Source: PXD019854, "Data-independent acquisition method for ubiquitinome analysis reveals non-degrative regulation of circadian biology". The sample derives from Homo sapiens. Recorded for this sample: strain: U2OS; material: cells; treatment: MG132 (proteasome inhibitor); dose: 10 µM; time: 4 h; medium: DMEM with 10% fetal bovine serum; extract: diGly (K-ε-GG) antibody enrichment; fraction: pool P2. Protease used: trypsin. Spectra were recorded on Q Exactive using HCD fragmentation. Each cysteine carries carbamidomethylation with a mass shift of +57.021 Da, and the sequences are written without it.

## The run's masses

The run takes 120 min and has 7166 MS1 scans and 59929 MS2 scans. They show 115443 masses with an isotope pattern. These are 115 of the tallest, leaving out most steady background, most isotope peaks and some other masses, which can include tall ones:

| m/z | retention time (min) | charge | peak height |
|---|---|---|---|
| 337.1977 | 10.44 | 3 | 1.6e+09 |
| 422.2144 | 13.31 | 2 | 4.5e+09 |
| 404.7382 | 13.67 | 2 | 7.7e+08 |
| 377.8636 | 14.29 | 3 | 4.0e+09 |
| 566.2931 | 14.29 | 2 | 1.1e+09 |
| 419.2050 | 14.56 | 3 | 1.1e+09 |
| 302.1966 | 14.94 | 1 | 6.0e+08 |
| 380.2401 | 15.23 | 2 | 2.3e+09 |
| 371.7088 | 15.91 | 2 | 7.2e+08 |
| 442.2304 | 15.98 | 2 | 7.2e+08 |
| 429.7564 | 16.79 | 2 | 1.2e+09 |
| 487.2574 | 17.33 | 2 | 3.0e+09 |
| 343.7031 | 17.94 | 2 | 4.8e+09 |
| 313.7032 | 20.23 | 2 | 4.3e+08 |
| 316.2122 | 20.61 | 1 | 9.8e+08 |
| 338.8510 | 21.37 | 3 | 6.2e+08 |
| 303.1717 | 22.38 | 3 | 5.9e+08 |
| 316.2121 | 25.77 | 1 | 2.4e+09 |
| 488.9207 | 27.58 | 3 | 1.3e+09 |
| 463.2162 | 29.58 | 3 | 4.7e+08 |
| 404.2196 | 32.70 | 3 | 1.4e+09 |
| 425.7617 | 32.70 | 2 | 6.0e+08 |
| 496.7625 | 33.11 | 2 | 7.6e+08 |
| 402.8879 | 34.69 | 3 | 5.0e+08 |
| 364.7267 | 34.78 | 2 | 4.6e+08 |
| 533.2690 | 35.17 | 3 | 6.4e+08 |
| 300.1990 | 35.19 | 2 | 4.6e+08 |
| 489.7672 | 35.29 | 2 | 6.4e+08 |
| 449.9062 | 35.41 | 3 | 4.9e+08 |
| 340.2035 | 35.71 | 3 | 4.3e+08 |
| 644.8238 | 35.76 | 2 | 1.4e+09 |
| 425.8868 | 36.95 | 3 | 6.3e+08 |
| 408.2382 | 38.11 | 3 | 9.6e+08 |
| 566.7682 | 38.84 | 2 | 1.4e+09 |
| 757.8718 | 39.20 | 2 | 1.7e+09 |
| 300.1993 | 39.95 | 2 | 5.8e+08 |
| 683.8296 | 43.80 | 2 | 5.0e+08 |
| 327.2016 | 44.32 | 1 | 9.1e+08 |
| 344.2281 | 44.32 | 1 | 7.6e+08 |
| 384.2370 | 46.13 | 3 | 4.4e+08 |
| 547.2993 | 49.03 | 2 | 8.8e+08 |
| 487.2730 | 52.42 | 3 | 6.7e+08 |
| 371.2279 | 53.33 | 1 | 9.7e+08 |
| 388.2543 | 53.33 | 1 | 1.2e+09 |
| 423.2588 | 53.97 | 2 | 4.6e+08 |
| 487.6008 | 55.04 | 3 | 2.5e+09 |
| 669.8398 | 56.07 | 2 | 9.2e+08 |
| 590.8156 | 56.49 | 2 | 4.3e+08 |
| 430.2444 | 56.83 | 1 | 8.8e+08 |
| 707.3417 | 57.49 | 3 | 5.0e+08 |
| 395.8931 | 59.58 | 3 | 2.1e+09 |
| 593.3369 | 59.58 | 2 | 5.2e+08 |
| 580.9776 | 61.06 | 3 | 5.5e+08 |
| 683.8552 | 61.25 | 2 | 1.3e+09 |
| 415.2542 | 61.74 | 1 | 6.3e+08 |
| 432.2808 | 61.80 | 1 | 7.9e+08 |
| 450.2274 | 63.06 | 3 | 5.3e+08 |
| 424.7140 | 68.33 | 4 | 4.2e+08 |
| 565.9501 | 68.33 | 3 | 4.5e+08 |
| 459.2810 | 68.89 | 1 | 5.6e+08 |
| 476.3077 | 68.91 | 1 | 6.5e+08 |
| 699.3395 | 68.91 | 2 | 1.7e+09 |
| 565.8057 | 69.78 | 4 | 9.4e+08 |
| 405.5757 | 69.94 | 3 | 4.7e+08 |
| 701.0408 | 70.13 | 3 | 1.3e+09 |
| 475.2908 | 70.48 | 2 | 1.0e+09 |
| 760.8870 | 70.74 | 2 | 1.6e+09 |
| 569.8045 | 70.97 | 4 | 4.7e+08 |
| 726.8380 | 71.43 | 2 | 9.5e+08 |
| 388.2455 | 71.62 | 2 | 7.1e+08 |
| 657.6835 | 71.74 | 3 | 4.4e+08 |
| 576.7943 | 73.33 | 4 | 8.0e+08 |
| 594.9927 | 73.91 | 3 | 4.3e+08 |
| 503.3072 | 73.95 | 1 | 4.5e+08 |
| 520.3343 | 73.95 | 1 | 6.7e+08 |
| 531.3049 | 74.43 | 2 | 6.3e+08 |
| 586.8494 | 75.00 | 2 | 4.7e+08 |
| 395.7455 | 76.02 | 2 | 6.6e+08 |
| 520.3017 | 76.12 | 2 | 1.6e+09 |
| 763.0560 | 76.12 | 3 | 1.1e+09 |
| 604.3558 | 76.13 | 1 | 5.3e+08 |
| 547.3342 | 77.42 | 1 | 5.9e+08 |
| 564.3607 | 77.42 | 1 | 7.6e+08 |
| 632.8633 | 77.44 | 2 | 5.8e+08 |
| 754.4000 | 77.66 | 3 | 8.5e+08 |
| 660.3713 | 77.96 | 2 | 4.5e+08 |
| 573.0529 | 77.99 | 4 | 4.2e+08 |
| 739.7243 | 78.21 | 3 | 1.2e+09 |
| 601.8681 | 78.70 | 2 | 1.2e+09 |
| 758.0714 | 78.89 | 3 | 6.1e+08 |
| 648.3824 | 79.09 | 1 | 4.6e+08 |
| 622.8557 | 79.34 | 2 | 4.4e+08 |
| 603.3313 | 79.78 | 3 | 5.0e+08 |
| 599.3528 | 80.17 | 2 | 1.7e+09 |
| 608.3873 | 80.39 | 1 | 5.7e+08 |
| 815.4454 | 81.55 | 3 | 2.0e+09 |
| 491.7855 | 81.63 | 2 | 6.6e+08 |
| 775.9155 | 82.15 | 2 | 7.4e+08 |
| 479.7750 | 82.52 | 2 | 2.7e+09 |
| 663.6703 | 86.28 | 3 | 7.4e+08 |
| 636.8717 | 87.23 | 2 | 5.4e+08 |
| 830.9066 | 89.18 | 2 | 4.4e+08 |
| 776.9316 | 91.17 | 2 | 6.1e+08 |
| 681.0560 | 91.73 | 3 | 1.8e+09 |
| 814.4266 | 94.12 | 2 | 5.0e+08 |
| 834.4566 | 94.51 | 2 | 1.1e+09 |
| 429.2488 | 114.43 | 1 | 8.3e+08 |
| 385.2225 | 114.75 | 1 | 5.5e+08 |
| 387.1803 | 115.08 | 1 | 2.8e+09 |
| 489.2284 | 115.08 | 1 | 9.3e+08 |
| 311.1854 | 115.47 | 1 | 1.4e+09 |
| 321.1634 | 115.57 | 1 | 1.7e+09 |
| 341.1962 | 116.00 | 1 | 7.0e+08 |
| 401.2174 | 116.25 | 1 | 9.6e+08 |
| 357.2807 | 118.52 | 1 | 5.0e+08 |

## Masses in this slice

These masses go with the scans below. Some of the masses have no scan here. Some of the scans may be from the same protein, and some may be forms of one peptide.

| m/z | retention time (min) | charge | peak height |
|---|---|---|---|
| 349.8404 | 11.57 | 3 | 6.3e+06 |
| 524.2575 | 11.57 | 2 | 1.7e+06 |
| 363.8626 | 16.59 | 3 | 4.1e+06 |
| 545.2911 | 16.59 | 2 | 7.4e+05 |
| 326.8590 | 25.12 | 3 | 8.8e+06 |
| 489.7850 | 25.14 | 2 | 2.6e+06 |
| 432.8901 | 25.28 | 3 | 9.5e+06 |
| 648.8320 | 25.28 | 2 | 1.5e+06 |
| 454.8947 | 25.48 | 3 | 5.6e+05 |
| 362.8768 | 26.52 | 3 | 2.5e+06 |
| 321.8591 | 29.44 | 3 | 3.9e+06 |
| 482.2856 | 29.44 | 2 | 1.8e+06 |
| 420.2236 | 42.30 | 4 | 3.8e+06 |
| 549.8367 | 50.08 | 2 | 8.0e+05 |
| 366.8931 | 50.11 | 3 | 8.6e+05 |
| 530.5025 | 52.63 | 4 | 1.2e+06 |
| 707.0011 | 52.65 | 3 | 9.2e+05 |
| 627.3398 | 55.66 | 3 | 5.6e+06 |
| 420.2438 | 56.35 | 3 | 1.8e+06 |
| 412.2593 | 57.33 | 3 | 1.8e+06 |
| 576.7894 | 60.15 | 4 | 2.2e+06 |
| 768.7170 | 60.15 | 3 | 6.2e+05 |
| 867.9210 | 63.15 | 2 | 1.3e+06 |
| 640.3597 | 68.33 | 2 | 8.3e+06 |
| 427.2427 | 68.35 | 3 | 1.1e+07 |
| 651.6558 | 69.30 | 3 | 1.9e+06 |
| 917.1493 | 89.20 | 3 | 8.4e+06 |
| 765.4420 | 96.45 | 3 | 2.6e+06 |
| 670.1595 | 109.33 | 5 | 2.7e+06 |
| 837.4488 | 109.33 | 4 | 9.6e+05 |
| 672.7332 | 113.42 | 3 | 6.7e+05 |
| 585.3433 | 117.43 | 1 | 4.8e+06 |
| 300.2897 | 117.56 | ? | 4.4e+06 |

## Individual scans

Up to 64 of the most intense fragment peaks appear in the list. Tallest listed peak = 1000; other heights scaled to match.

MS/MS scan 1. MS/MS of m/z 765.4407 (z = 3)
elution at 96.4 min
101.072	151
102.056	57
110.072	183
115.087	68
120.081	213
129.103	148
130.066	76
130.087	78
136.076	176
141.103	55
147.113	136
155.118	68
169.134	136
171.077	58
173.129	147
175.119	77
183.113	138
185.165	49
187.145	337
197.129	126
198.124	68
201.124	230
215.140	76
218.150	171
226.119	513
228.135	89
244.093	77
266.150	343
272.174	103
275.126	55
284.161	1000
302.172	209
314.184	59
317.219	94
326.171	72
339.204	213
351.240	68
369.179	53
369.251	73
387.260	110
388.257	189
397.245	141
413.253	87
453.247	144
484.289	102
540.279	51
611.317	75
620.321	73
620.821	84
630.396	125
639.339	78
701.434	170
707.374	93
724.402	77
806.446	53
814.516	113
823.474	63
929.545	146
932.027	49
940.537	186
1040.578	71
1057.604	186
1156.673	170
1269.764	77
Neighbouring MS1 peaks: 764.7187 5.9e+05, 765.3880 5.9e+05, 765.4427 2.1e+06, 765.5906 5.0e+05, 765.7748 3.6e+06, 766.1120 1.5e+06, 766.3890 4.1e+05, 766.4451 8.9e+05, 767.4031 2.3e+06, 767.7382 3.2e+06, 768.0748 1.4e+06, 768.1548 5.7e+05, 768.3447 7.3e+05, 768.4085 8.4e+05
What each peak is: y1 = 147.113, y2 = 218.150, y3 = 317.219, y4 = 388.257, y5 = 630.396, y6 = 701.434, y7 = 814.516, y8 = 929.545, y9 = 1057.604, y10 = 1156.673, y11 = 1269.764, y17(2+) = 940.537, b2 = 201.124, b3 = 302.172, y1-H2O = 129.103, y1-NH3 = 130.087, y9-NH3 = 1040.578, y17-NH3(2+) = 932.027, b2-H2O = 183.113, b3-H2O = 284.161, b4-H2O = 397.245, a2 = 173.129, int. TL-CO = 187.145, int. TL-H2O = 197.129, int. PQ-CO = 198.124, int. TL = 215.140, int. PQ = 226.119, int. LN = 228.135, int. QD = 244.093, int. AK[GG] = 314.184, int. LPQ = 339.204, int. K[GG]AV = 413.253, int. PQLN = 453.247, int. AK[GG]AV = 484.289, int. PQLNS = 540.279, int. PQLNSA = 611.317, imm Q = 101.072
Proposed peptides:
1) ISTLPQLNSALVQDLAK[GG]AVAK [near certain, 99%]

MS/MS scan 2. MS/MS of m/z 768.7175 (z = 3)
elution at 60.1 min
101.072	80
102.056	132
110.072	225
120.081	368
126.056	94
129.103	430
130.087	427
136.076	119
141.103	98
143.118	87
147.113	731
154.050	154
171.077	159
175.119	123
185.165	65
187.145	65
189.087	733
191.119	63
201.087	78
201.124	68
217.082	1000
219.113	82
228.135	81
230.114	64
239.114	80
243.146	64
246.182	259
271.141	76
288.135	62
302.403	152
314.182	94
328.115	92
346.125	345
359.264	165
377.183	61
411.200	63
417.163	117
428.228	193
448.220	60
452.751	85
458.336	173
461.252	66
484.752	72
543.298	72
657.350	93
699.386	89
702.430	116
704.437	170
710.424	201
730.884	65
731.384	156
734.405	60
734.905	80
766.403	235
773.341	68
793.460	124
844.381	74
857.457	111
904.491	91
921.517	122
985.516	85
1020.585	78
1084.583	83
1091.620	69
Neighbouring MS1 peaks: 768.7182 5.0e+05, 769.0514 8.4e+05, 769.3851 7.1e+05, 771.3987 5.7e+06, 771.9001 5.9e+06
What each peak is: y1 = 147.113, y2 = 246.182, y3 = 359.264, y4 = 458.336, y6 = 710.424, y7 = 857.457, y8 = 985.516, y9 = 1084.583, y12(2+) = 657.350, y13(2+) = 730.884, y14(2+) = 766.403, b2 = 217.082, b3 = 346.125, b4 = 417.163, b6 = 773.341, b7 = 844.381, y1-H2O = 129.103, y1-NH3 = 130.087, y7-CH4SO = 793.460, y8-CH4SO = 921.517, y8-NH3(2+) = 484.752, y9-CH4SO = 1020.585, y10-CH4SO = 1091.620, y14-CH4SO(2+) = 734.405, b3-H2O = 328.115, a2 = 189.087, int. AF-CO = 191.119, int. EA = 201.087, int. AF = 219.113, int. VQ = 228.135, int. SAA = 230.114, int. K[GG]A = 314.182, int. AFSA = 377.183, int. ANK[GG] = 428.228, int. K[GG]AF = 461.252, imm Q = 101.072, imm E = 102.056, imm H = 110.072, imm F = 120.081, y14-CH4SO(2+) isotope = 734.905
Proposed peptides:
1) SEEANK[GG]AFSAAVQM[Oxidation]HDVLVK [near certain, 99%]

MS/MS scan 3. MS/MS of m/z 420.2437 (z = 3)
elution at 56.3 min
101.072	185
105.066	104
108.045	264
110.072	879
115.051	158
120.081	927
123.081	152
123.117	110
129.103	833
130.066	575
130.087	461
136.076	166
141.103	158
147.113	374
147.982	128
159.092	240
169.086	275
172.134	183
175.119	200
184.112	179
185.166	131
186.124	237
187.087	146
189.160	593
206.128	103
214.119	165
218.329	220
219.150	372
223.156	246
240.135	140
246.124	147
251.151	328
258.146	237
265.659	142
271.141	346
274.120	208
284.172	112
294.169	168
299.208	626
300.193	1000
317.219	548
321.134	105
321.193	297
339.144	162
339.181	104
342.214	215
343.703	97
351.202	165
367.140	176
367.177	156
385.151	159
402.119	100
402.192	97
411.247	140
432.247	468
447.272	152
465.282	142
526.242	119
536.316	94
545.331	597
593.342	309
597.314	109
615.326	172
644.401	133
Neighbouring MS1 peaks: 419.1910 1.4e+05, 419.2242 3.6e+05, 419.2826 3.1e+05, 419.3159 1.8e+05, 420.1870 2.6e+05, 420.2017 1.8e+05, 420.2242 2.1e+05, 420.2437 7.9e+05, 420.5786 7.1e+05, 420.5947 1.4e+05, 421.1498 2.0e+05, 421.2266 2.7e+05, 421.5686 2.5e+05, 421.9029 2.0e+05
What each peak is: y1 = 147.113, y5 = 545.331, y6 = 644.401, b5 = 615.326, y1-H2O = 129.103, y1-NH3 = 130.087, b5-H2O = 597.314, a1 = 101.072, imm F = 120.081
Proposed peptides:
1) QPNFKVDGILK [toss-up, 60%]

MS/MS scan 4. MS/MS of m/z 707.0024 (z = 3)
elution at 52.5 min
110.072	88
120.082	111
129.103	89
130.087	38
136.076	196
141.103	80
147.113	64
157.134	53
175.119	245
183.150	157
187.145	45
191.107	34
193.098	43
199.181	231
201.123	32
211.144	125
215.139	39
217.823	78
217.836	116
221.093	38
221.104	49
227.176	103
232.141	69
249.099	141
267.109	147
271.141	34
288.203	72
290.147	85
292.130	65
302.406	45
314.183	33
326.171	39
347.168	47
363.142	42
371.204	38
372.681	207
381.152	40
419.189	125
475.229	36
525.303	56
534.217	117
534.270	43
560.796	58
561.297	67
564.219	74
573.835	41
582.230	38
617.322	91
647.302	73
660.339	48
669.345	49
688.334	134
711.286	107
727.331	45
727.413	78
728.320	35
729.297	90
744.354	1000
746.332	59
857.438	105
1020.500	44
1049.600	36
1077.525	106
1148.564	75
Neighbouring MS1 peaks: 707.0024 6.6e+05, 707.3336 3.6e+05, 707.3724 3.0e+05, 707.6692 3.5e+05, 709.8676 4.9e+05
What each peak is: y1 = 175.119, y2 = 290.147, y3 = 419.189, y4 = 534.217, y5 = 647.302, y6 = 744.354, y6(2+) = 372.681, y7 = 857.438, y8 = 1020.500, y9 = 1077.525, y10 = 1148.564, b2 = 267.109, b3 = 381.152, b5 = 582.230, b6 = 729.297, y6-NH3 = 727.331, b2-H2O = 249.099, b3-H2O = 363.142, b5-H2O = 564.219, b6-H2O = 711.286, int. IP-CO = 183.150, int. GY-CO = 193.098, int. IP = 211.144, int. GY = 221.093, int. AGY = 292.130, int. K[GG]A = 314.183, int. PID = 326.171, int. K[GG]AG = 371.204, int. K[GG]AGY = 534.270, imm H = 110.072, imm F = 120.082, imm Y = 136.076
Proposed peptides:
1) EHNSNFK[GG]AGYIPIDEDR [near certain, 99%]

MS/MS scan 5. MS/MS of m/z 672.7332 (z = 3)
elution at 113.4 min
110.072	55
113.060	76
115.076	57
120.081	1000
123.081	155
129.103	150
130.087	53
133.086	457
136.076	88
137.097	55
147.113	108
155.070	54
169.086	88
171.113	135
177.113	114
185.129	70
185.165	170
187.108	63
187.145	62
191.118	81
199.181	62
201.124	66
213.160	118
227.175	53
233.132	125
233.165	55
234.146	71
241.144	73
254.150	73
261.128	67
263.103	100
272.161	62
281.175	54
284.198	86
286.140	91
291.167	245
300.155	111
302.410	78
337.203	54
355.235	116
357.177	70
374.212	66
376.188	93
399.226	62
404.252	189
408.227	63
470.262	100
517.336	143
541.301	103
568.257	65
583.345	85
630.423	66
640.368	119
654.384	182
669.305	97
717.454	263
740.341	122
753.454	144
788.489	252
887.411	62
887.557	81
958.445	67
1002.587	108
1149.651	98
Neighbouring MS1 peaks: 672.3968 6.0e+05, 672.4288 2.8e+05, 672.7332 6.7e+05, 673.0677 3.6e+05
What each peak is: y1 = 147.113, y2 = 234.146, y3 = 291.167, y4 = 404.252, y5 = 517.336, y6 = 630.423, y7 = 717.454, y8 = 788.489, y9 = 887.557, y10 = 1002.587, y11 = 1149.651, b2 = 171.113, b3 = 300.155, b4 = 399.226, b5 = 470.262, b6 = 583.345, b7 = 654.384, b8 = 753.454, y1-H2O = 129.103, y1-NH3 = 130.087, a3 = 272.161, int. AL = 185.129, int. VI-CO = 185.165, int. II-CO = 199.181, int. SI = 201.124, int. VI = 213.160, int. II = 227.175, int. FD = 263.103, int. VAL = 284.198, int. GEV = 286.140, int. VALA = 355.235, int. GEVA = 357.177, int. IFD = 376.188, imm F = 120.081
Proposed peptides:
1) IGEVALAVIFDVASIILGSK as its M+1 isotope [near certain, 99%]

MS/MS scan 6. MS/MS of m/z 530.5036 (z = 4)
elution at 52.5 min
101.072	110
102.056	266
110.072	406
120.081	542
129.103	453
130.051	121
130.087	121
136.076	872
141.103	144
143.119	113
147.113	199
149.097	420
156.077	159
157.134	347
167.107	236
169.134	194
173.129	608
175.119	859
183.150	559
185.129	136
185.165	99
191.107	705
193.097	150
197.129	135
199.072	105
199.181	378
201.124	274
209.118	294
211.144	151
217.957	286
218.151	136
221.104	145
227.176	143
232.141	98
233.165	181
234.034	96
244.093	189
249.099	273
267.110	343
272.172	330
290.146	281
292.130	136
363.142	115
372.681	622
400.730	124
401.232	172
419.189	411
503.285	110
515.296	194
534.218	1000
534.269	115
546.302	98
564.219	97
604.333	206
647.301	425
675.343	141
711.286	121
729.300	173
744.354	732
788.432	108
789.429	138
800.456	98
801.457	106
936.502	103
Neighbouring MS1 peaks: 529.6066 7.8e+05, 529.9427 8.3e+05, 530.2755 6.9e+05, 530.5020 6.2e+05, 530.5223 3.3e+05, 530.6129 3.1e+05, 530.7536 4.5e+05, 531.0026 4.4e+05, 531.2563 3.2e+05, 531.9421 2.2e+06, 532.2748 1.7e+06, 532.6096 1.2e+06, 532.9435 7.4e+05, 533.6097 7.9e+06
Same neutral mass as scan 4, in a different charge state and at about the same time. The peaks in common include scan 4's b6, y1, y2, y3, y4, y5, y6 and y6(2+).
What each peak is: y1 = 175.119, y2 = 290.146, y3 = 419.189, y4 = 534.218, y5 = 647.301, y6 = 744.354, y6(2+) = 372.681, b2 = 267.110, b6 = 729.300, b2-H2O = 249.099, b3-H2O = 363.142, b5-H2O = 564.219, b6-H2O = 711.286, a1 = 102.056, int. IP-CO = 183.150, int. IP = 211.144, int. AGY = 292.130, int. K[GG]AGY = 534.269, imm H = 110.072, imm F = 120.081, imm Y = 136.076
Proposed peptides:
1) EHNSNFK[GG]AGYIPIDEDR [near certain, 99%]

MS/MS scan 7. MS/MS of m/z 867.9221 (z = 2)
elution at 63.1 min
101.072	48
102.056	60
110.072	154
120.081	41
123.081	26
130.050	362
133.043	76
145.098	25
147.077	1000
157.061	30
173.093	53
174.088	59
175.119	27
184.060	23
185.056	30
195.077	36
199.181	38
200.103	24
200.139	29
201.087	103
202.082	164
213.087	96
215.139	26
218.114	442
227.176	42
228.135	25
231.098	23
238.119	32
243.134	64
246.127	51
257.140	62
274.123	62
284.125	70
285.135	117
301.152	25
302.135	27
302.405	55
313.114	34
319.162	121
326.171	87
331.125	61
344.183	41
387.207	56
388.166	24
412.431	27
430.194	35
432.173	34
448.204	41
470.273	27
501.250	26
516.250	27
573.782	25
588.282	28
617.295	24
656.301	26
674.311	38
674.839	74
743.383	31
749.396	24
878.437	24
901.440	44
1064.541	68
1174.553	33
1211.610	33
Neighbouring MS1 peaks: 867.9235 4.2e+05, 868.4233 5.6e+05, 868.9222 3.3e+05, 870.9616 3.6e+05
What each peak is: y1 = 147.077, y2 = 218.114, y3 = 319.162, y4 = 448.204, b2 = 202.082, b3 = 331.125, b4 = 432.173, b5 = 674.311, b7 = 901.440, b9 = 1174.553, y1-NH3 = 130.050, y2-H2O = 200.103, y2-NH3 = 201.087, y3-H2O = 301.152, y3-NH3 = 302.135, y4-H2O = 430.194, b2-NH3 = 185.056, b3-H2O = 313.114, b5-H2O = 656.301, a2 = 174.088, int. TA-CO = 145.098, int. TA = 173.093, int. LL-CO = 199.181, int. NL-CO = 200.139, int. ET-H2O = 213.087, int. LE-CO = 215.139, int. LL = 227.176, int. NL = 228.135, int. ET = 231.098, int. LE = 243.134, int. LC-CO = 246.127, int. LC = 274.123, int. LET-H2O = 326.171, int. LET = 344.183, int. LCL = 387.207, int. NLC = 388.166, int. K[GG]NL = 470.273, int. NLCL = 501.250, int. CLLE = 516.250, imm Q = 101.072, imm E = 102.056, imm C(cam) = 133.043
Proposed peptides:
1) NSETK[GG]NLCLLETAQ [near certain, 99%]

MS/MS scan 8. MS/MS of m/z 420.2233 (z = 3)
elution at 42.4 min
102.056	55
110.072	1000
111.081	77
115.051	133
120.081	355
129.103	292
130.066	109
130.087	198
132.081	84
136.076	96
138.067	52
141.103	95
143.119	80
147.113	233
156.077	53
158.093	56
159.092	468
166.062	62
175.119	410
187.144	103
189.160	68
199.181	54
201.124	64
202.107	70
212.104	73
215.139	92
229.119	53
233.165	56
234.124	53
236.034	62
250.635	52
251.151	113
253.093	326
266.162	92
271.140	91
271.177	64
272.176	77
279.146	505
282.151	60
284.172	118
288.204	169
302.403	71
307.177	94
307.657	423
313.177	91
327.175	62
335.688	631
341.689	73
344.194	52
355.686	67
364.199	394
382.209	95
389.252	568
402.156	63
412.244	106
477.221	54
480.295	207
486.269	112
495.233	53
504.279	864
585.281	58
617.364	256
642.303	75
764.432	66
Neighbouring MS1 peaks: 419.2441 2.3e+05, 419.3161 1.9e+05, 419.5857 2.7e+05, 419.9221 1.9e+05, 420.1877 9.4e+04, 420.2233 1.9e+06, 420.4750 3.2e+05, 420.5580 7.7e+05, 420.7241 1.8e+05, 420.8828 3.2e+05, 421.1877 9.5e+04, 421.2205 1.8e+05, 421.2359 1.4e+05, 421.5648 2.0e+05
What each peak is: y1 = 175.119, y2 = 288.204, y3 = 389.252, y4 = 504.279, y5 = 617.364, y6 = 764.432, b2 = 253.093, b3 = 495.233, b4 = 642.303, y1-NH3 = 158.093, y2-NH3 = 271.177, y4-H2O = 486.269, b3-H2O = 477.221, int. TL-CO = 187.144, int. LD-CO = 201.124, int. TL = 215.139, int. LD = 229.119, imm H = 110.072, imm F = 120.081
Proposed peptides:
1) HDK[GG]FLDTLR [near certain, 99%]

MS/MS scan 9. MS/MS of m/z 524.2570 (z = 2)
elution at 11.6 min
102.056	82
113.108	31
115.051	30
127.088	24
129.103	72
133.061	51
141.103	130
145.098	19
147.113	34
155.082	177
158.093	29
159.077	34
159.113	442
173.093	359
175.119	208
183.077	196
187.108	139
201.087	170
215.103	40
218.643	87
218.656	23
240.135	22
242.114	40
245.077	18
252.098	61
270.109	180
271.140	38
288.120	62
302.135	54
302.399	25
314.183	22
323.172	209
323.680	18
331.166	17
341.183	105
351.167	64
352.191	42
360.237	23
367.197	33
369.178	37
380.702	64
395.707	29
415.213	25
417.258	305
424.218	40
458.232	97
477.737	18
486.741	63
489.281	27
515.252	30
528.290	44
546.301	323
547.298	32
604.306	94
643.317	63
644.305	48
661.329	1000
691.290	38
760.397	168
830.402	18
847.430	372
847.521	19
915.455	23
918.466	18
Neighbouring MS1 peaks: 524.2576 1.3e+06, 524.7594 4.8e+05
What each peak is: y1 = 175.119, y2 = 417.258, y3 = 546.301, y4 = 661.329, y4(2+) = 331.166, y5 = 760.397, y5(2+) = 380.702, y6 = 847.430, y6(2+) = 424.218, y7 = 918.466, b2 = 201.087, b3 = 288.120, y1-NH3 = 158.093, y3-H2O = 528.290, y4-H2O = 643.317, y4-NH3 = 644.305, y6-NH3 = 830.402, y6-H2O(2+) = 415.213, b2-H2O = 183.077, b3-H2O = 270.109, b4-H2O = 369.178, a1 = 102.056, a2 = 173.093, parent-H2O(2+) = 515.252, int. AS = 159.077, int. SV-CO = 159.113, int. SV = 187.108, int. VD = 215.103, int. DE = 245.077, int. SVD = 302.135
Proposed peptides:
1) EASVDEK[GG]R [near certain, 99%]

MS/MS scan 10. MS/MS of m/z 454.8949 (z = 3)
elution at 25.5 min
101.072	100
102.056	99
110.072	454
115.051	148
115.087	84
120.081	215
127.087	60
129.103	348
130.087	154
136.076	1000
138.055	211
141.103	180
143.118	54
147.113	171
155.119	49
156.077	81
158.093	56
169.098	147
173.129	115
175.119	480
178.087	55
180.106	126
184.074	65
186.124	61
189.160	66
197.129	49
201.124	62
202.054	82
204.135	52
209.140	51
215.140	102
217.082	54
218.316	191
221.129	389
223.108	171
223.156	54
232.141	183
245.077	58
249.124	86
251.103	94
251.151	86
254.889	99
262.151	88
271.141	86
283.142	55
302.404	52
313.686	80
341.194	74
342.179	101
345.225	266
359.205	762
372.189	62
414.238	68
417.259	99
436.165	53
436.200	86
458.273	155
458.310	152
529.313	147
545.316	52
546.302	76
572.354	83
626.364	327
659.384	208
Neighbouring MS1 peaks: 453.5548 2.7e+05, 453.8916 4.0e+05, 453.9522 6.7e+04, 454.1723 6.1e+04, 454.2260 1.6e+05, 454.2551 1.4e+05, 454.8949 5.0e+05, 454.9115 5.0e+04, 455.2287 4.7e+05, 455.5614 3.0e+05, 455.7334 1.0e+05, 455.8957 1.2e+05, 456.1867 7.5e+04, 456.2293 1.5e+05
What each peak is: y1 = 175.119, y2 = 262.151, y3 = 359.205, y3(2+) = 180.106, y4 = 458.273, y5 = 529.313, y6 = 626.364, y6(2+) = 313.686, b2 = 251.103, y1-NH3 = 158.093, y3-H2O = 341.194, y3-NH3 = 342.179, y4-NH3(2+) = 221.129, a2 = 223.108, int. PA-CO = 141.103, int. PA = 169.098, int. VP = 197.129, int. DE-CO = 217.082, int. DE = 245.077, int. EK[GG] = 372.189, imm E = 102.056, imm Y = 136.076
Proposed peptides:
1) YSDEK[GG]PAVPSR [near certain, 99%]

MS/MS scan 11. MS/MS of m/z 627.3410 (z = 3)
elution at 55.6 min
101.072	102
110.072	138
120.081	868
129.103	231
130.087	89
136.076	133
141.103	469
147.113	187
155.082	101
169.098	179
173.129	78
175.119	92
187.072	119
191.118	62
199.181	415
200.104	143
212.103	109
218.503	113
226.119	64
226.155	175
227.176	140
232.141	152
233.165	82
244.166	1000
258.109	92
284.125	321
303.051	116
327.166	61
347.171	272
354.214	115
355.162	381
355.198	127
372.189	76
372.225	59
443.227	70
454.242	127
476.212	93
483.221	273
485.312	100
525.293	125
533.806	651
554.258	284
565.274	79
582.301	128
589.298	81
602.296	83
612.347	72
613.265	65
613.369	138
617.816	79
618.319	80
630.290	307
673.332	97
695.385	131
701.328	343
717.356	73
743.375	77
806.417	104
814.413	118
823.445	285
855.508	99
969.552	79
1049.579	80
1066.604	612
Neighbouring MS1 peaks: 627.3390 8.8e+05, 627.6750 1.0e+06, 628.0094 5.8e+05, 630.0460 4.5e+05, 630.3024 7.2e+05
What each peak is: y1 = 147.113, y2 = 244.166, y3 = 372.225, y4 = 485.312, y5 = 613.369, y6 = 855.508, y7 = 969.552, y8 = 1066.604, y8(2+) = 533.806, b2 = 169.098, b3 = 226.119, b4 = 355.162, b6 = 554.258, b7 = 701.328, b8 = 814.413, y1-H2O = 129.103, y1-NH3 = 130.087, y2-H2O = 226.155, y3-H2O = 354.214, y3-NH3 = 355.198, y8-NH3 = 1049.579, y8-NH3(2+) = 525.293, a2 = 141.103, a4 = 327.166, a7 = 673.332, int. PG = 155.082, int. GE = 187.072, int. AQ = 200.104, int. PN = 212.103, int. GEA = 258.109, int. PGE = 284.125, int. AQF = 347.171, int. PNK[GG] = 454.242, int. EAQF = 476.212, int. PGEAQ = 483.221, int. PNK[GG]Q = 582.301, int. K[GG]QLQ = 612.347, int. PGEAQF = 630.290, int. PNK[GG]QL = 695.385, int. PNK[GG]QLQ = 823.445, imm Q = 101.072, imm F = 120.081
Proposed peptides:
1) APGEAQFIPNK[GG]QLQPK [near certain, 99%]

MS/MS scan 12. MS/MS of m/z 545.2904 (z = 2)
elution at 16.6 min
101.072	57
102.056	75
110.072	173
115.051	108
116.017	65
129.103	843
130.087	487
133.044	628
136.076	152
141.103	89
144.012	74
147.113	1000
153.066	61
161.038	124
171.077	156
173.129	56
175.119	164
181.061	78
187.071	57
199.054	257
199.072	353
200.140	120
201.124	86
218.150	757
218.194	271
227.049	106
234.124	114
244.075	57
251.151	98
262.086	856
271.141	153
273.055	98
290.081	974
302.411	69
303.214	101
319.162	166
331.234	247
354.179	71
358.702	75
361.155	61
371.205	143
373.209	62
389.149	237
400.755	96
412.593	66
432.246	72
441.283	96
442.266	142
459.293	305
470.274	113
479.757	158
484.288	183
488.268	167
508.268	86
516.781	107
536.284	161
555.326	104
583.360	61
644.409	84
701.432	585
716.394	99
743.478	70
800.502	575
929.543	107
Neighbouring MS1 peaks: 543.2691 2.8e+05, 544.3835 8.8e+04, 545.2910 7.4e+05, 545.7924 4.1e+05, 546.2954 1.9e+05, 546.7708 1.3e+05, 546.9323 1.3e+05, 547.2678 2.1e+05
What each peak is: y1 = 147.113, y2 = 218.150, y3 = 331.234, y4 = 459.293, y5 = 701.432, y6 = 800.502, y6(2+) = 400.755, y7 = 929.543, b2 = 290.081, b3 = 389.149, y1-H2O = 129.103, y1-NH3 = 130.087, y2-H2O = 200.140, y2-NH3 = 201.124, y4-H2O = 441.283, y4-NH3 = 442.266, a1 = 133.044, a2 = 262.086, a3 = 361.155, parent-H2O(2+) = 536.284, int. K[GG]Q = 371.205, int. VK[GG]Q = 470.274, int. K[GG]QI = 484.288, int. K[GG]QIA = 555.326, int. VK[GG]QI = 583.360, imm Q = 101.072, imm E = 102.056
Proposed peptides:
1) CEVK[GG]QIAK [near certain, 99%]

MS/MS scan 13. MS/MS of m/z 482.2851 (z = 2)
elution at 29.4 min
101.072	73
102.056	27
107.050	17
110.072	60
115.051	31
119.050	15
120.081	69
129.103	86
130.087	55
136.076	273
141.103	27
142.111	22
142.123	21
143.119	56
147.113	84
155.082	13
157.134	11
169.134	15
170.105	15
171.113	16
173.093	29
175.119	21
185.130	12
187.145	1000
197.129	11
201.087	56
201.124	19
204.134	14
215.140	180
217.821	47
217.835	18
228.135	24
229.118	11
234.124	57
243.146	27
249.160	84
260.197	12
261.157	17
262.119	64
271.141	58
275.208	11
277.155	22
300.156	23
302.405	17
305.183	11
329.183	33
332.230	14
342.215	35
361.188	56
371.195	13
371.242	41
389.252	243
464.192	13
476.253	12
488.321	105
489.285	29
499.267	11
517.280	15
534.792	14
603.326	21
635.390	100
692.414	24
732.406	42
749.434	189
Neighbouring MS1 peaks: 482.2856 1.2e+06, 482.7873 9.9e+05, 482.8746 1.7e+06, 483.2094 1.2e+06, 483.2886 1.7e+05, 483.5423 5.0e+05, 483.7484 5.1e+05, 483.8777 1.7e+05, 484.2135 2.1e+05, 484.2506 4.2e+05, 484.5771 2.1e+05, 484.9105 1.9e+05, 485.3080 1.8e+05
What each peak is: y1 = 147.113, y2 = 389.252, y3 = 488.321, y4 = 635.390, y5 = 749.434, b2 = 215.140, b3 = 329.183, b4 = 476.253, y1-H2O = 129.103, y1-NH3 = 130.087, y2-H2O = 371.242, y5-NH3 = 732.406, b2-H2O = 197.129, a2 = 187.145, int. LN = 228.135, int. NF-CO = 234.124, int. NF = 262.119, int. VK[GG] = 342.215, int. NFV = 361.188, int. FVK[GG] = 489.285, int. NFVK[GG] = 603.326, imm F = 120.081
Proposed peptides:
1) TLNFVK[GG]K [near certain, 99%]

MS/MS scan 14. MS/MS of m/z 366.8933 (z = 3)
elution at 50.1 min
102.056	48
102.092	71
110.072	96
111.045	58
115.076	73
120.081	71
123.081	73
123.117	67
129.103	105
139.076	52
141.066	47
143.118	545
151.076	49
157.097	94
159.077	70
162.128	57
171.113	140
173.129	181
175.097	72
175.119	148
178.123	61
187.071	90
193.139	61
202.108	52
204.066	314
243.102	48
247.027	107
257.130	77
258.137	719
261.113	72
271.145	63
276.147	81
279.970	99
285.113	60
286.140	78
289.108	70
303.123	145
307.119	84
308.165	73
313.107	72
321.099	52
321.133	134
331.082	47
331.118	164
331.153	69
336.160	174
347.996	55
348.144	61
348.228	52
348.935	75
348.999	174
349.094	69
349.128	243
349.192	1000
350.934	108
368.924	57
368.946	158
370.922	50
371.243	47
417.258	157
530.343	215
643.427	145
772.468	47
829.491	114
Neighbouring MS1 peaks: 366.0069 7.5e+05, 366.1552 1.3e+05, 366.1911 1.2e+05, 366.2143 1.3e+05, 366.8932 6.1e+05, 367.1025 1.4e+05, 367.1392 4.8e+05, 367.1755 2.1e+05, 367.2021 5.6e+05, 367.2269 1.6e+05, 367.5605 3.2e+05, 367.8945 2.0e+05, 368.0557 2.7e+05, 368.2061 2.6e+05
What each peak is: y1 = 175.119, y2 = 417.258, y3 = 530.343, y4 = 643.427, y5 = 772.468, y6 = 829.491, b2 = 171.113, a2 = 143.118, imm E = 102.056
Proposed peptides:
1) GLVGEIIK[GG]R [near certain, 99%]

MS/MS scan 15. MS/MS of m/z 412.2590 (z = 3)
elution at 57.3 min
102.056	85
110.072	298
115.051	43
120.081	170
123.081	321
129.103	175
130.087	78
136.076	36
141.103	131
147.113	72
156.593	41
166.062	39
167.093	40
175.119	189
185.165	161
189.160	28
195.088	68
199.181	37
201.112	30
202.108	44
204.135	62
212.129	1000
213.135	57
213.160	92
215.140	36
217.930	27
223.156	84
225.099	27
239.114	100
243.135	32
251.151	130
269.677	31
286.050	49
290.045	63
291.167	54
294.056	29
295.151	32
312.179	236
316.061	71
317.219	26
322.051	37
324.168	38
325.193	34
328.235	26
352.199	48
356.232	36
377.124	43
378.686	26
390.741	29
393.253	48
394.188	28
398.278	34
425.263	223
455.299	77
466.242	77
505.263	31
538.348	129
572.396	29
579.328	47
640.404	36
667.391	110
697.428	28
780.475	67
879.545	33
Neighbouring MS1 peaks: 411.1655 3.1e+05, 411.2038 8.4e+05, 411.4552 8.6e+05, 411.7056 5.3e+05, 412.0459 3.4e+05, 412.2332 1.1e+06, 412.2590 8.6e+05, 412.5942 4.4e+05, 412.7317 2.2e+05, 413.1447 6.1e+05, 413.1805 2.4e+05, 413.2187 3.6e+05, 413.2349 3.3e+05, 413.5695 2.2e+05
What each peak is: y1 = 175.119, y2 = 312.179, y2(2+) = 156.593, y3 = 425.263, y3(2+) = 213.135, y4 = 538.348, y4(2+) = 269.677, y5 = 667.391, y6 = 780.475, y6(2+) = 390.741, y7 = 879.545, b2 = 356.232, b3 = 455.299, b5 = 697.428, y2-NH3 = 295.151, y5-H2O(2+) = 325.193, a2 = 328.235, imm E = 102.056, imm H = 110.072
Proposed peptides:
1) K[GG]LVLEIIHR [near certain, 99%]

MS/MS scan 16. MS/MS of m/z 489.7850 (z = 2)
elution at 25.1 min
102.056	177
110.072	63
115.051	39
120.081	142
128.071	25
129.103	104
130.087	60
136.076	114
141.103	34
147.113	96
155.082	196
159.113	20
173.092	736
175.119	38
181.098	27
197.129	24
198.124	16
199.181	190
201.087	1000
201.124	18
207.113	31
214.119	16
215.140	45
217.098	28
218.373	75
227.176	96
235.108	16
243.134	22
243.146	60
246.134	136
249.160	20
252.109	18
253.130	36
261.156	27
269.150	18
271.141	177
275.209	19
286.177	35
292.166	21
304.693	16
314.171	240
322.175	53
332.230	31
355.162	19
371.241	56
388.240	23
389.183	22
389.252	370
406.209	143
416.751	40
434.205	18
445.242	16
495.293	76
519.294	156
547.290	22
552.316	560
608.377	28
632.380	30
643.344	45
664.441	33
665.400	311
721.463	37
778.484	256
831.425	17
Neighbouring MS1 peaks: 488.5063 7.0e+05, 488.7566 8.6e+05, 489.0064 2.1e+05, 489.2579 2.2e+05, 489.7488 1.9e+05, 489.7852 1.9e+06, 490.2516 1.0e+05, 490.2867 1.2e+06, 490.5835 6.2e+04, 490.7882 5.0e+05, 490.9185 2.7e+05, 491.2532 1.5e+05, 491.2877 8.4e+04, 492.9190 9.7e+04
What each peak is: y1 = 147.113, y2 = 389.252, y3 = 552.316, y4 = 665.400, y5 = 778.484, b2 = 201.087, b3 = 314.171, y1-H2O = 129.103, y1-NH3 = 130.087, y2-H2O = 371.241, a2 = 173.092, a3 = 286.177, int. LL-CO = 199.181, int. EL-CO = 215.140, int. LL = 227.176, int. EL = 243.134, int. YK[GG] = 406.209, int. LYK[GG] = 519.294, int. LLYK[GG] = 632.380, imm E = 102.056, imm Y = 136.076
Proposed peptides:
1) AELLYK[GG]K [near certain, 99%]

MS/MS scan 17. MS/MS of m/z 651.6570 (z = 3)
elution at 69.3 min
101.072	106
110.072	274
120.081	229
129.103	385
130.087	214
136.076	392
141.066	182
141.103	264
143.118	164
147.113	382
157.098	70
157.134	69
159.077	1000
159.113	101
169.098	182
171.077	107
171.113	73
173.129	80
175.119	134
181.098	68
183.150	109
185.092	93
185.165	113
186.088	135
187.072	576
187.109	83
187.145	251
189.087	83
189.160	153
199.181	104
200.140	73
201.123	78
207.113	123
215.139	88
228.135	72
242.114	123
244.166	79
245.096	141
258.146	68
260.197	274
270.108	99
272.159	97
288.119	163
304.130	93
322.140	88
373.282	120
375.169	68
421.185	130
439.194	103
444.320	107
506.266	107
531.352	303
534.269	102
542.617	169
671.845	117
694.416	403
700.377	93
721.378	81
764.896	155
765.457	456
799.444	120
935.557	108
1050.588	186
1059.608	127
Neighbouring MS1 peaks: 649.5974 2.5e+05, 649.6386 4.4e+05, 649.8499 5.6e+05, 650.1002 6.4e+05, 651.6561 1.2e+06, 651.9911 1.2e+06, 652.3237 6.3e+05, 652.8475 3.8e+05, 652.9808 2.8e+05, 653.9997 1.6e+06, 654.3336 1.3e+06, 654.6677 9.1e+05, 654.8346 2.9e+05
What each peak is: y1 = 147.113, y2 = 260.197, y3 = 373.282, y3(2+) = 187.145, y4 = 444.320, y5 = 531.352, y6 = 694.416, y7 = 765.457, y9 = 935.557, y10 = 1050.588, b2 = 187.072, b3 = 288.119, y1-H2O = 129.103, y1-NH3 = 130.087, b3-H2O = 270.108, a2 = 159.077, int. GL-CO = 143.118, int. TS-H2O = 171.077, int. GL = 171.113, int. TS = 189.087, int. SAL = 272.159, int. AYS-H2O = 304.130, int. AYS = 322.140, imm Y = 136.076
Proposed peptides:
1) DATSDNGK[GG]DGLAYSALLK [near certain, 99%]

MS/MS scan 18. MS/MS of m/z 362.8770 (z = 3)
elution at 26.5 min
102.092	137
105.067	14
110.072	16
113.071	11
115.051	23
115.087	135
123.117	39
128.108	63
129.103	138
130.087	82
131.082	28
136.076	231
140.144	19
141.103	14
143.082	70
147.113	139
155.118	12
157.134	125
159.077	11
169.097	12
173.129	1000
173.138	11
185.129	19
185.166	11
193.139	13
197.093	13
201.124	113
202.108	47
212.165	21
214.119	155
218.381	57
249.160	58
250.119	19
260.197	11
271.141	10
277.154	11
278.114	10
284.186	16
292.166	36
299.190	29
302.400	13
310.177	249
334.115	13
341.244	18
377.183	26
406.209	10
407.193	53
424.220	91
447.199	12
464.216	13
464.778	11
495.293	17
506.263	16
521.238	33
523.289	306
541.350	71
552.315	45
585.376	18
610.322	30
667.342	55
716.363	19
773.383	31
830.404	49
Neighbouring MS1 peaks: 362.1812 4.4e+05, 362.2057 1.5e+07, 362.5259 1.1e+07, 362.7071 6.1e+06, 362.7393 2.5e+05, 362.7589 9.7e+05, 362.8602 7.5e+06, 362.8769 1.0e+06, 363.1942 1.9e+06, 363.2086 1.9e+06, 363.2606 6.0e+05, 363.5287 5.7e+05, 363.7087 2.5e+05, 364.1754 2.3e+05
What each peak is: no assignments
Proposed peptides: no reliable match

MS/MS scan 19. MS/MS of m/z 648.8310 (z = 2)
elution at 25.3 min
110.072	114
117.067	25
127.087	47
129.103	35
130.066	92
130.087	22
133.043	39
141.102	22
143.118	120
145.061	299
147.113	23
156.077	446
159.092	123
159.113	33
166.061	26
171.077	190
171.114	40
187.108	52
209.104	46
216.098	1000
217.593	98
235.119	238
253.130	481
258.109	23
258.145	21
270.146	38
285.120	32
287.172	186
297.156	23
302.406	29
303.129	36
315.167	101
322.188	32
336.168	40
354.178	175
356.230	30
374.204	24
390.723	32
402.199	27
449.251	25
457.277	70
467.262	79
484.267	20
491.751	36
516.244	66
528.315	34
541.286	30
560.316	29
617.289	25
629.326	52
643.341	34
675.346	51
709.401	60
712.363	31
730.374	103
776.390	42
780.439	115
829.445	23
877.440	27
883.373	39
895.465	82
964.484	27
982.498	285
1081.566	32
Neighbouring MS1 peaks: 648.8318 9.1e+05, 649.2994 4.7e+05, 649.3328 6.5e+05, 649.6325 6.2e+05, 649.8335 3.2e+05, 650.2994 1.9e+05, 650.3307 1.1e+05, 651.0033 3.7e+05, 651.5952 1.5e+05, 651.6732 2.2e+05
What each peak is: y1 = 156.077, y2 = 253.130, y3 = 354.178, y4 = 467.262, y5 = 709.401, y6 = 780.439, y6(2+) = 390.723, y7 = 895.465, y8 = 982.498, y8(2+) = 491.751, y9 = 1081.566, y9(2+) = 541.286, b2 = 145.061, b3 = 216.098, b4 = 315.167, b5 = 402.199, y2-H2O = 235.119, y3-H2O = 336.168, y4-H2O = 449.251, y8-H2O = 964.484, b4-H2O = 297.156, a2 = 117.067, a4 = 287.172, a5 = 374.204, int. AV-CO = 143.118, int. VS-CO = 159.113, int. AV = 171.114, int. VS = 187.108, int. AVS = 258.145, int. K[GG]I = 356.230, int. K[GG]IT = 457.277, int. SDAK[GG] = 516.244, int. AK[GG]IT = 528.315, imm H = 110.072
Proposed peptides:
1) SGAVSDAK[GG]ITPH [near certain, 99%]

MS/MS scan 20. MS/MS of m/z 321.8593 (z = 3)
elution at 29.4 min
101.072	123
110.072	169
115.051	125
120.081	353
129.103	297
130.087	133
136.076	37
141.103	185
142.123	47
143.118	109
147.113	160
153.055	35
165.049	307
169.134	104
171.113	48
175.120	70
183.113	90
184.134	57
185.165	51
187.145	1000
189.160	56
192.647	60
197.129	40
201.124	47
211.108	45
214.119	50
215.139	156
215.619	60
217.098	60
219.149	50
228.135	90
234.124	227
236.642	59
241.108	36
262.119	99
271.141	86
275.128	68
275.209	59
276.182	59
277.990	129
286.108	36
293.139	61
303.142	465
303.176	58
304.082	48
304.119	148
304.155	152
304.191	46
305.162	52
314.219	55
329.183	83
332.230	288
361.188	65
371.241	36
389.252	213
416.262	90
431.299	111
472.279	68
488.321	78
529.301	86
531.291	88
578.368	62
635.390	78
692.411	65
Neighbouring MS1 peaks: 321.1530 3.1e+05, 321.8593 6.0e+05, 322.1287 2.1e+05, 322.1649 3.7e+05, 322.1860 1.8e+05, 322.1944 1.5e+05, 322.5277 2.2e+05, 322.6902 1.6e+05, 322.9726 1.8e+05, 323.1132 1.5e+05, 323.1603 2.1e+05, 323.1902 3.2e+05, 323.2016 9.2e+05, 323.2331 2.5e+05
Same neutral mass as scan 13, in a different charge state and at about the same time. The peaks in common include scan 13's b2, b3, y1, y2, y3 and y4.
What each peak is: y1 = 147.113, y2 = 389.252, y3 = 488.321, y4 = 635.390, b2 = 215.139, b3 = 329.183, y1-H2O = 129.103, y1-NH3 = 130.087, y2-H2O = 371.241, b2-H2O = 197.129, a2 = 187.145, int. NFV = 361.188, imm F = 120.081
Proposed peptides:
1) TLNFVK[GG]K [near certain, 99%]

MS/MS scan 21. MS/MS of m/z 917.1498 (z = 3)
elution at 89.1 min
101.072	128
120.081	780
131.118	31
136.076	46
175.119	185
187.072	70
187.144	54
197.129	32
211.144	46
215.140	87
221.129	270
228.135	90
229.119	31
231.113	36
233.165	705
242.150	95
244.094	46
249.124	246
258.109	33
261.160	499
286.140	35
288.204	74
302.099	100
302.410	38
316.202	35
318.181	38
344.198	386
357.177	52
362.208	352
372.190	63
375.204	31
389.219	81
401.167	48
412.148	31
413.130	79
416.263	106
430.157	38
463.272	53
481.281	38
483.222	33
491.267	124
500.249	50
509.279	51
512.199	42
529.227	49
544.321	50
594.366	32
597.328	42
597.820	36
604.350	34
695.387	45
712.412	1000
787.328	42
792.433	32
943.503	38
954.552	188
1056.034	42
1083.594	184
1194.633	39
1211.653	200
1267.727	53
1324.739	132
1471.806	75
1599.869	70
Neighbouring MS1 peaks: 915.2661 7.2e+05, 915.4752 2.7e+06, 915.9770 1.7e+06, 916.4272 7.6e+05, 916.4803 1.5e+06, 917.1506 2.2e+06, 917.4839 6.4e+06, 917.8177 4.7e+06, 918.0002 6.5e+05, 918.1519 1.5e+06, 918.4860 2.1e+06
What each peak is: y1 = 175.119, y2 = 288.204, y3 = 416.263, y4 = 544.321, y6 = 712.412, y7 = 954.552, y8 = 1083.594, y9 = 1211.653, y10 = 1324.739, y11 = 1471.806, y12 = 1599.869, y19(2+) = 1194.633, b2 = 261.160, b3 = 362.208, b4 = 509.279, y6-NH3 = 695.387, y9-H2O(2+) = 597.328, y9-NH3(2+) = 597.820, y17-NH3(2+) = 1056.034, b3-H2O = 344.198, b4-H2O = 491.267, b5-H2O = 604.350, a2 = 233.165, a4 = 481.281, int. GE = 187.072, int. LT-CO = 187.144, int. LT-H2O = 197.129, int. LT = 215.140, int. TF-CO = 221.129, int. VQ = 228.135, int. EV = 229.119, int. TF-H2O = 231.113, int. LQ = 242.150, int. QD = 244.094, int. TF = 249.124, int. QE = 258.109, int. GEV = 286.140, int. DGE = 302.099, int. LQD = 357.177, int. EK[GG] = 372.190, int. VQF = 375.204, int. FLQ = 389.219, int. DGEV = 401.167, int. QDGE = 430.157, int. QEK[GG] = 500.249, imm Q = 101.072, imm F = 120.081
Proposed peptides:
1) FLTFLQDGEVQFLQEK[GG]PAQQLR [near certain, 99%]

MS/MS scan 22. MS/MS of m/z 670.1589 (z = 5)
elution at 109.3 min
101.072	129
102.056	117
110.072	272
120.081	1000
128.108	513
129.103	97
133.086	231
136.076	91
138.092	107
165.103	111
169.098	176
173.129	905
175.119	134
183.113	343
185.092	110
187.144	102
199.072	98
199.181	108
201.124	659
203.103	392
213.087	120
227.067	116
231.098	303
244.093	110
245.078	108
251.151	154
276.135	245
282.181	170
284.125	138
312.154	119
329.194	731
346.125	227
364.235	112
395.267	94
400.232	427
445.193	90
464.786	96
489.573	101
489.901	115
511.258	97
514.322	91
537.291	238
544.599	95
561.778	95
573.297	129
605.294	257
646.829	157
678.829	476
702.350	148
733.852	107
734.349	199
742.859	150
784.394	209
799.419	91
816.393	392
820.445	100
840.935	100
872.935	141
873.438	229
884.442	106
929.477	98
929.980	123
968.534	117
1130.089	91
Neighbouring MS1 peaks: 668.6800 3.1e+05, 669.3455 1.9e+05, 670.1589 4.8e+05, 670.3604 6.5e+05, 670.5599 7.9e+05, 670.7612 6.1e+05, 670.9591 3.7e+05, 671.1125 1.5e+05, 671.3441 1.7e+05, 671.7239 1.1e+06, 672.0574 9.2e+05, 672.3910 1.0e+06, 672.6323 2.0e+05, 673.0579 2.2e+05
What each peak is: y1 = 175.119, y3 = 329.194, y3(2+) = 165.103, y4 = 400.232, y5 = 537.291, y8 = 884.442, y9(2+) = 511.258, y10(2+) = 561.778, y11(2+) = 605.294, y12(2+) = 678.829, y13(2+) = 742.859, y14(2+) = 816.393, y14(3+) = 544.599, y15(2+) = 872.935, y16(2+) = 929.477, b2 = 201.124, b4 = 445.193, y8-CH4SO = 820.445, y11-CH4SO(2+) = 573.297, y12-CH4SO(2+) = 646.829, y13-H2O(2+) = 733.852, y13-NH3(2+) = 734.349, y14-CH4SO(2+) = 784.394, y15-CH4SO(2+) = 840.935, b2-H2O = 183.113, b3-H2O = 312.154, a2 = 173.129, int. PA = 169.098, int. DP-CO = 185.092, int. TE-CO = 203.103, int. DP = 213.087, int. ED-H2O = 227.067, int. TE = 231.098, int. ED = 245.078, int. LH = 251.151, int. FQ = 276.135, int. PAL = 282.181, int. DPA = 284.125, int. TED = 346.125, int. ILH = 364.235, int. PALI = 395.267, imm Q = 101.072, imm E = 102.056, imm H = 110.072, imm F = 120.081, y15(2+) isotope = 873.438, y16(2+) isotope = 929.980
Proposed peptides:
1) VTEDPALILHLTSVLLFQFSTHSM[Oxidation]LHAPGR [near certain, 99%]

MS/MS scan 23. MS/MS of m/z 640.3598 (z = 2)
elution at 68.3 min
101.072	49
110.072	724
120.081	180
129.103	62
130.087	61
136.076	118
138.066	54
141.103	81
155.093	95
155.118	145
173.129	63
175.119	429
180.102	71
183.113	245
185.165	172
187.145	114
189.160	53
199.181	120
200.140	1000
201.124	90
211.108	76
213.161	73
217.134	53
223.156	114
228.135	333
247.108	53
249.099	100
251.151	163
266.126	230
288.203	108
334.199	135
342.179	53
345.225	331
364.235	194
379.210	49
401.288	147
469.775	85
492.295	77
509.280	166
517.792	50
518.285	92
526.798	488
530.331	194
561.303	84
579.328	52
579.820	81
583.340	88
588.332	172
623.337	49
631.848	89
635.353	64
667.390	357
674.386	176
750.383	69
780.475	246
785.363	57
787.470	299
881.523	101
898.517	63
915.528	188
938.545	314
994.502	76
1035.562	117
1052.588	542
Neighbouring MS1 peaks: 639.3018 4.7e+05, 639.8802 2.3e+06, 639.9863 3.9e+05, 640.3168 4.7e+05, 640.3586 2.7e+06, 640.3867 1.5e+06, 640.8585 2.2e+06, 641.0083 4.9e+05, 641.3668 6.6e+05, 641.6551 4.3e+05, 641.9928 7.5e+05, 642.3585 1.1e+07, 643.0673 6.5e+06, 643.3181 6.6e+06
What each peak is: y1 = 175.119, y2 = 288.203, y3 = 401.288, y4 = 530.331, y5 = 667.390, y5(2+) = 334.199, y6 = 780.475, y7 = 881.523, y8 = 938.545, y8(2+) = 469.775, y9 = 1052.588, y9(2+) = 526.798, y10(2+) = 583.340, b2 = 228.135, b3 = 342.179, y9-NH3 = 1035.562, y9-H2O(2+) = 517.792, y9-NH3(2+) = 518.285, b2-NH3 = 211.108, a2 = 200.140, parent-NH3(2+) = 631.848, int. LH-CO = 223.156, int. LH = 251.151, imm H = 110.072
Proposed peptides:
1) NLNGTLHELLR [near certain, 99%]
Probable co-eluting peptide: LIHQLLTDIGR, charge 2, m/z 639.88; its peaks: y3 = 345.225, b3 = 364.235, b4 = 492.295, y5 = 561.303, y6 = 674.386, y7 = 787.470, y8 = 915.528

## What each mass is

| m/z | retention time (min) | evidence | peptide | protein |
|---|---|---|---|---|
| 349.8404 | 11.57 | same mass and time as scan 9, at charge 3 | EASVDEK[GG]R | TRMT44 |
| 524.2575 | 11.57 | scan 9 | EASVDEK[GG]R | TRMT44 |
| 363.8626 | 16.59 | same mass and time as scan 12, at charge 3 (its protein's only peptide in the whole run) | CEVK[GG]QIAK | ARHGEF10 (rests on one peptide) |
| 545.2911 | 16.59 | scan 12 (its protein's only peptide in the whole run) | CEVK[GG]QIAK | ARHGEF10 (rests on one peptide) |
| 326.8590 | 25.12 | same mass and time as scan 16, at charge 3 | AELLYK[GG]K | HARS1 |
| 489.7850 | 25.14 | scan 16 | AELLYK[GG]K | HARS1 |
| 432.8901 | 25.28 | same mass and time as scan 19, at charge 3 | SGAVSDAK[GG]ITPH | TRRAP |
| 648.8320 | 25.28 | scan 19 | SGAVSDAK[GG]ITPH | TRRAP |
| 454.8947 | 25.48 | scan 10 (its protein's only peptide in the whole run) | YSDEK[GG]PAVPSR | LAYN (rests on one peptide) |
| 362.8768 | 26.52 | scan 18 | unknown | - |
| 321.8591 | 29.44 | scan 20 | TLNFVK[GG]K | TRRAP |
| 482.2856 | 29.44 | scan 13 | TLNFVK[GG]K | TRRAP |
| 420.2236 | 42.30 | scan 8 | HDK[GG]FLDTLR | TRRAP |
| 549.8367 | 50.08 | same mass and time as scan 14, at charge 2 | GLVGEIIK[GG]R | NME2 (or a close relative) |
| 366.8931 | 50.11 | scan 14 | GLVGEIIK[GG]R | NME2 (or a close relative) |
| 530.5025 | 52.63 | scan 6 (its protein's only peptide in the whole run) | EHNSNFK[GG]AGYIPIDEDR | SGCB (rests on one peptide) |
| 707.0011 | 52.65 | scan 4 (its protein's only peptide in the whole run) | EHNSNFK[GG]AGYIPIDEDR | SGCB (rests on one peptide) |
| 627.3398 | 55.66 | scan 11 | APGEAQFIPNK[GG]QLQPK | TRRAP |
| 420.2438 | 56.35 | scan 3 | QPNFKVDGILK (uncertain) | TRRAP, if the peptide is right |
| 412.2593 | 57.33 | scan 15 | K[GG]LVLEIIHR | TRRAP |
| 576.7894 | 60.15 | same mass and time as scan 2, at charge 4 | SEEANK[GG]AFSAAVQM[Oxidation]HDVLVK | TRRAP |
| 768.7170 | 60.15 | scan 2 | SEEANK[GG]AFSAAVQM[Oxidation]HDVLVK | TRRAP |
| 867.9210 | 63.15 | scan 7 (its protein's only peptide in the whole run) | NSETK[GG]NLCLLETAQ | CMKLR2 (rests on one peptide) |
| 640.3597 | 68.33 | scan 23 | NLNGTLHELLR | ALDH18A1 |
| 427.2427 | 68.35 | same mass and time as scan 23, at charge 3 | NLNGTLHELLR | ALDH18A1 |
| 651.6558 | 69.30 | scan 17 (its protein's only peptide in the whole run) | DATSDNGK[GG]DGLAYSALLK | FZR1 (rests on one peptide) |
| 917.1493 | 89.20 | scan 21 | FLTFLQDGEVQFLQEK[GG]PAQQLR | TRRAP |
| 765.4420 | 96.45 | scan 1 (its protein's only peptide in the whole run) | ISTLPQLNSALVQDLAK[GG]AVAK | CCNB1 (rests on one peptide) |
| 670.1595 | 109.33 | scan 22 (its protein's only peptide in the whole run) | VTEDPALILHLTSVLLFQFSTHSM[Oxidation]LHAPGR | UFL1 (rests on one peptide) |
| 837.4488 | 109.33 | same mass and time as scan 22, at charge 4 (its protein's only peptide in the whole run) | VTEDPALILHLTSVLLFQFSTHSM[Oxidation]LHAPGR | UFL1 (rests on one peptide) |
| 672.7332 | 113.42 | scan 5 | IGEVALAVIFDVASIILGSK as its M+1 isotope | TRRAP |
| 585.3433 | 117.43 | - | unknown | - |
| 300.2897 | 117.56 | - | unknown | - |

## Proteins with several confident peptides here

- Scans 2, 5, 8, 11, 13, 15, 19, 20 and 21: 8 peptides of Transformation/transcription domain-associated protein (TRRAP, Q9Y4A5). These scans cover residues 69-99, 569-584, 1110-1129, 2595-2603, 3135-3154 and 3355-3373 of its 3859 residues. Scan 3 may belong here too.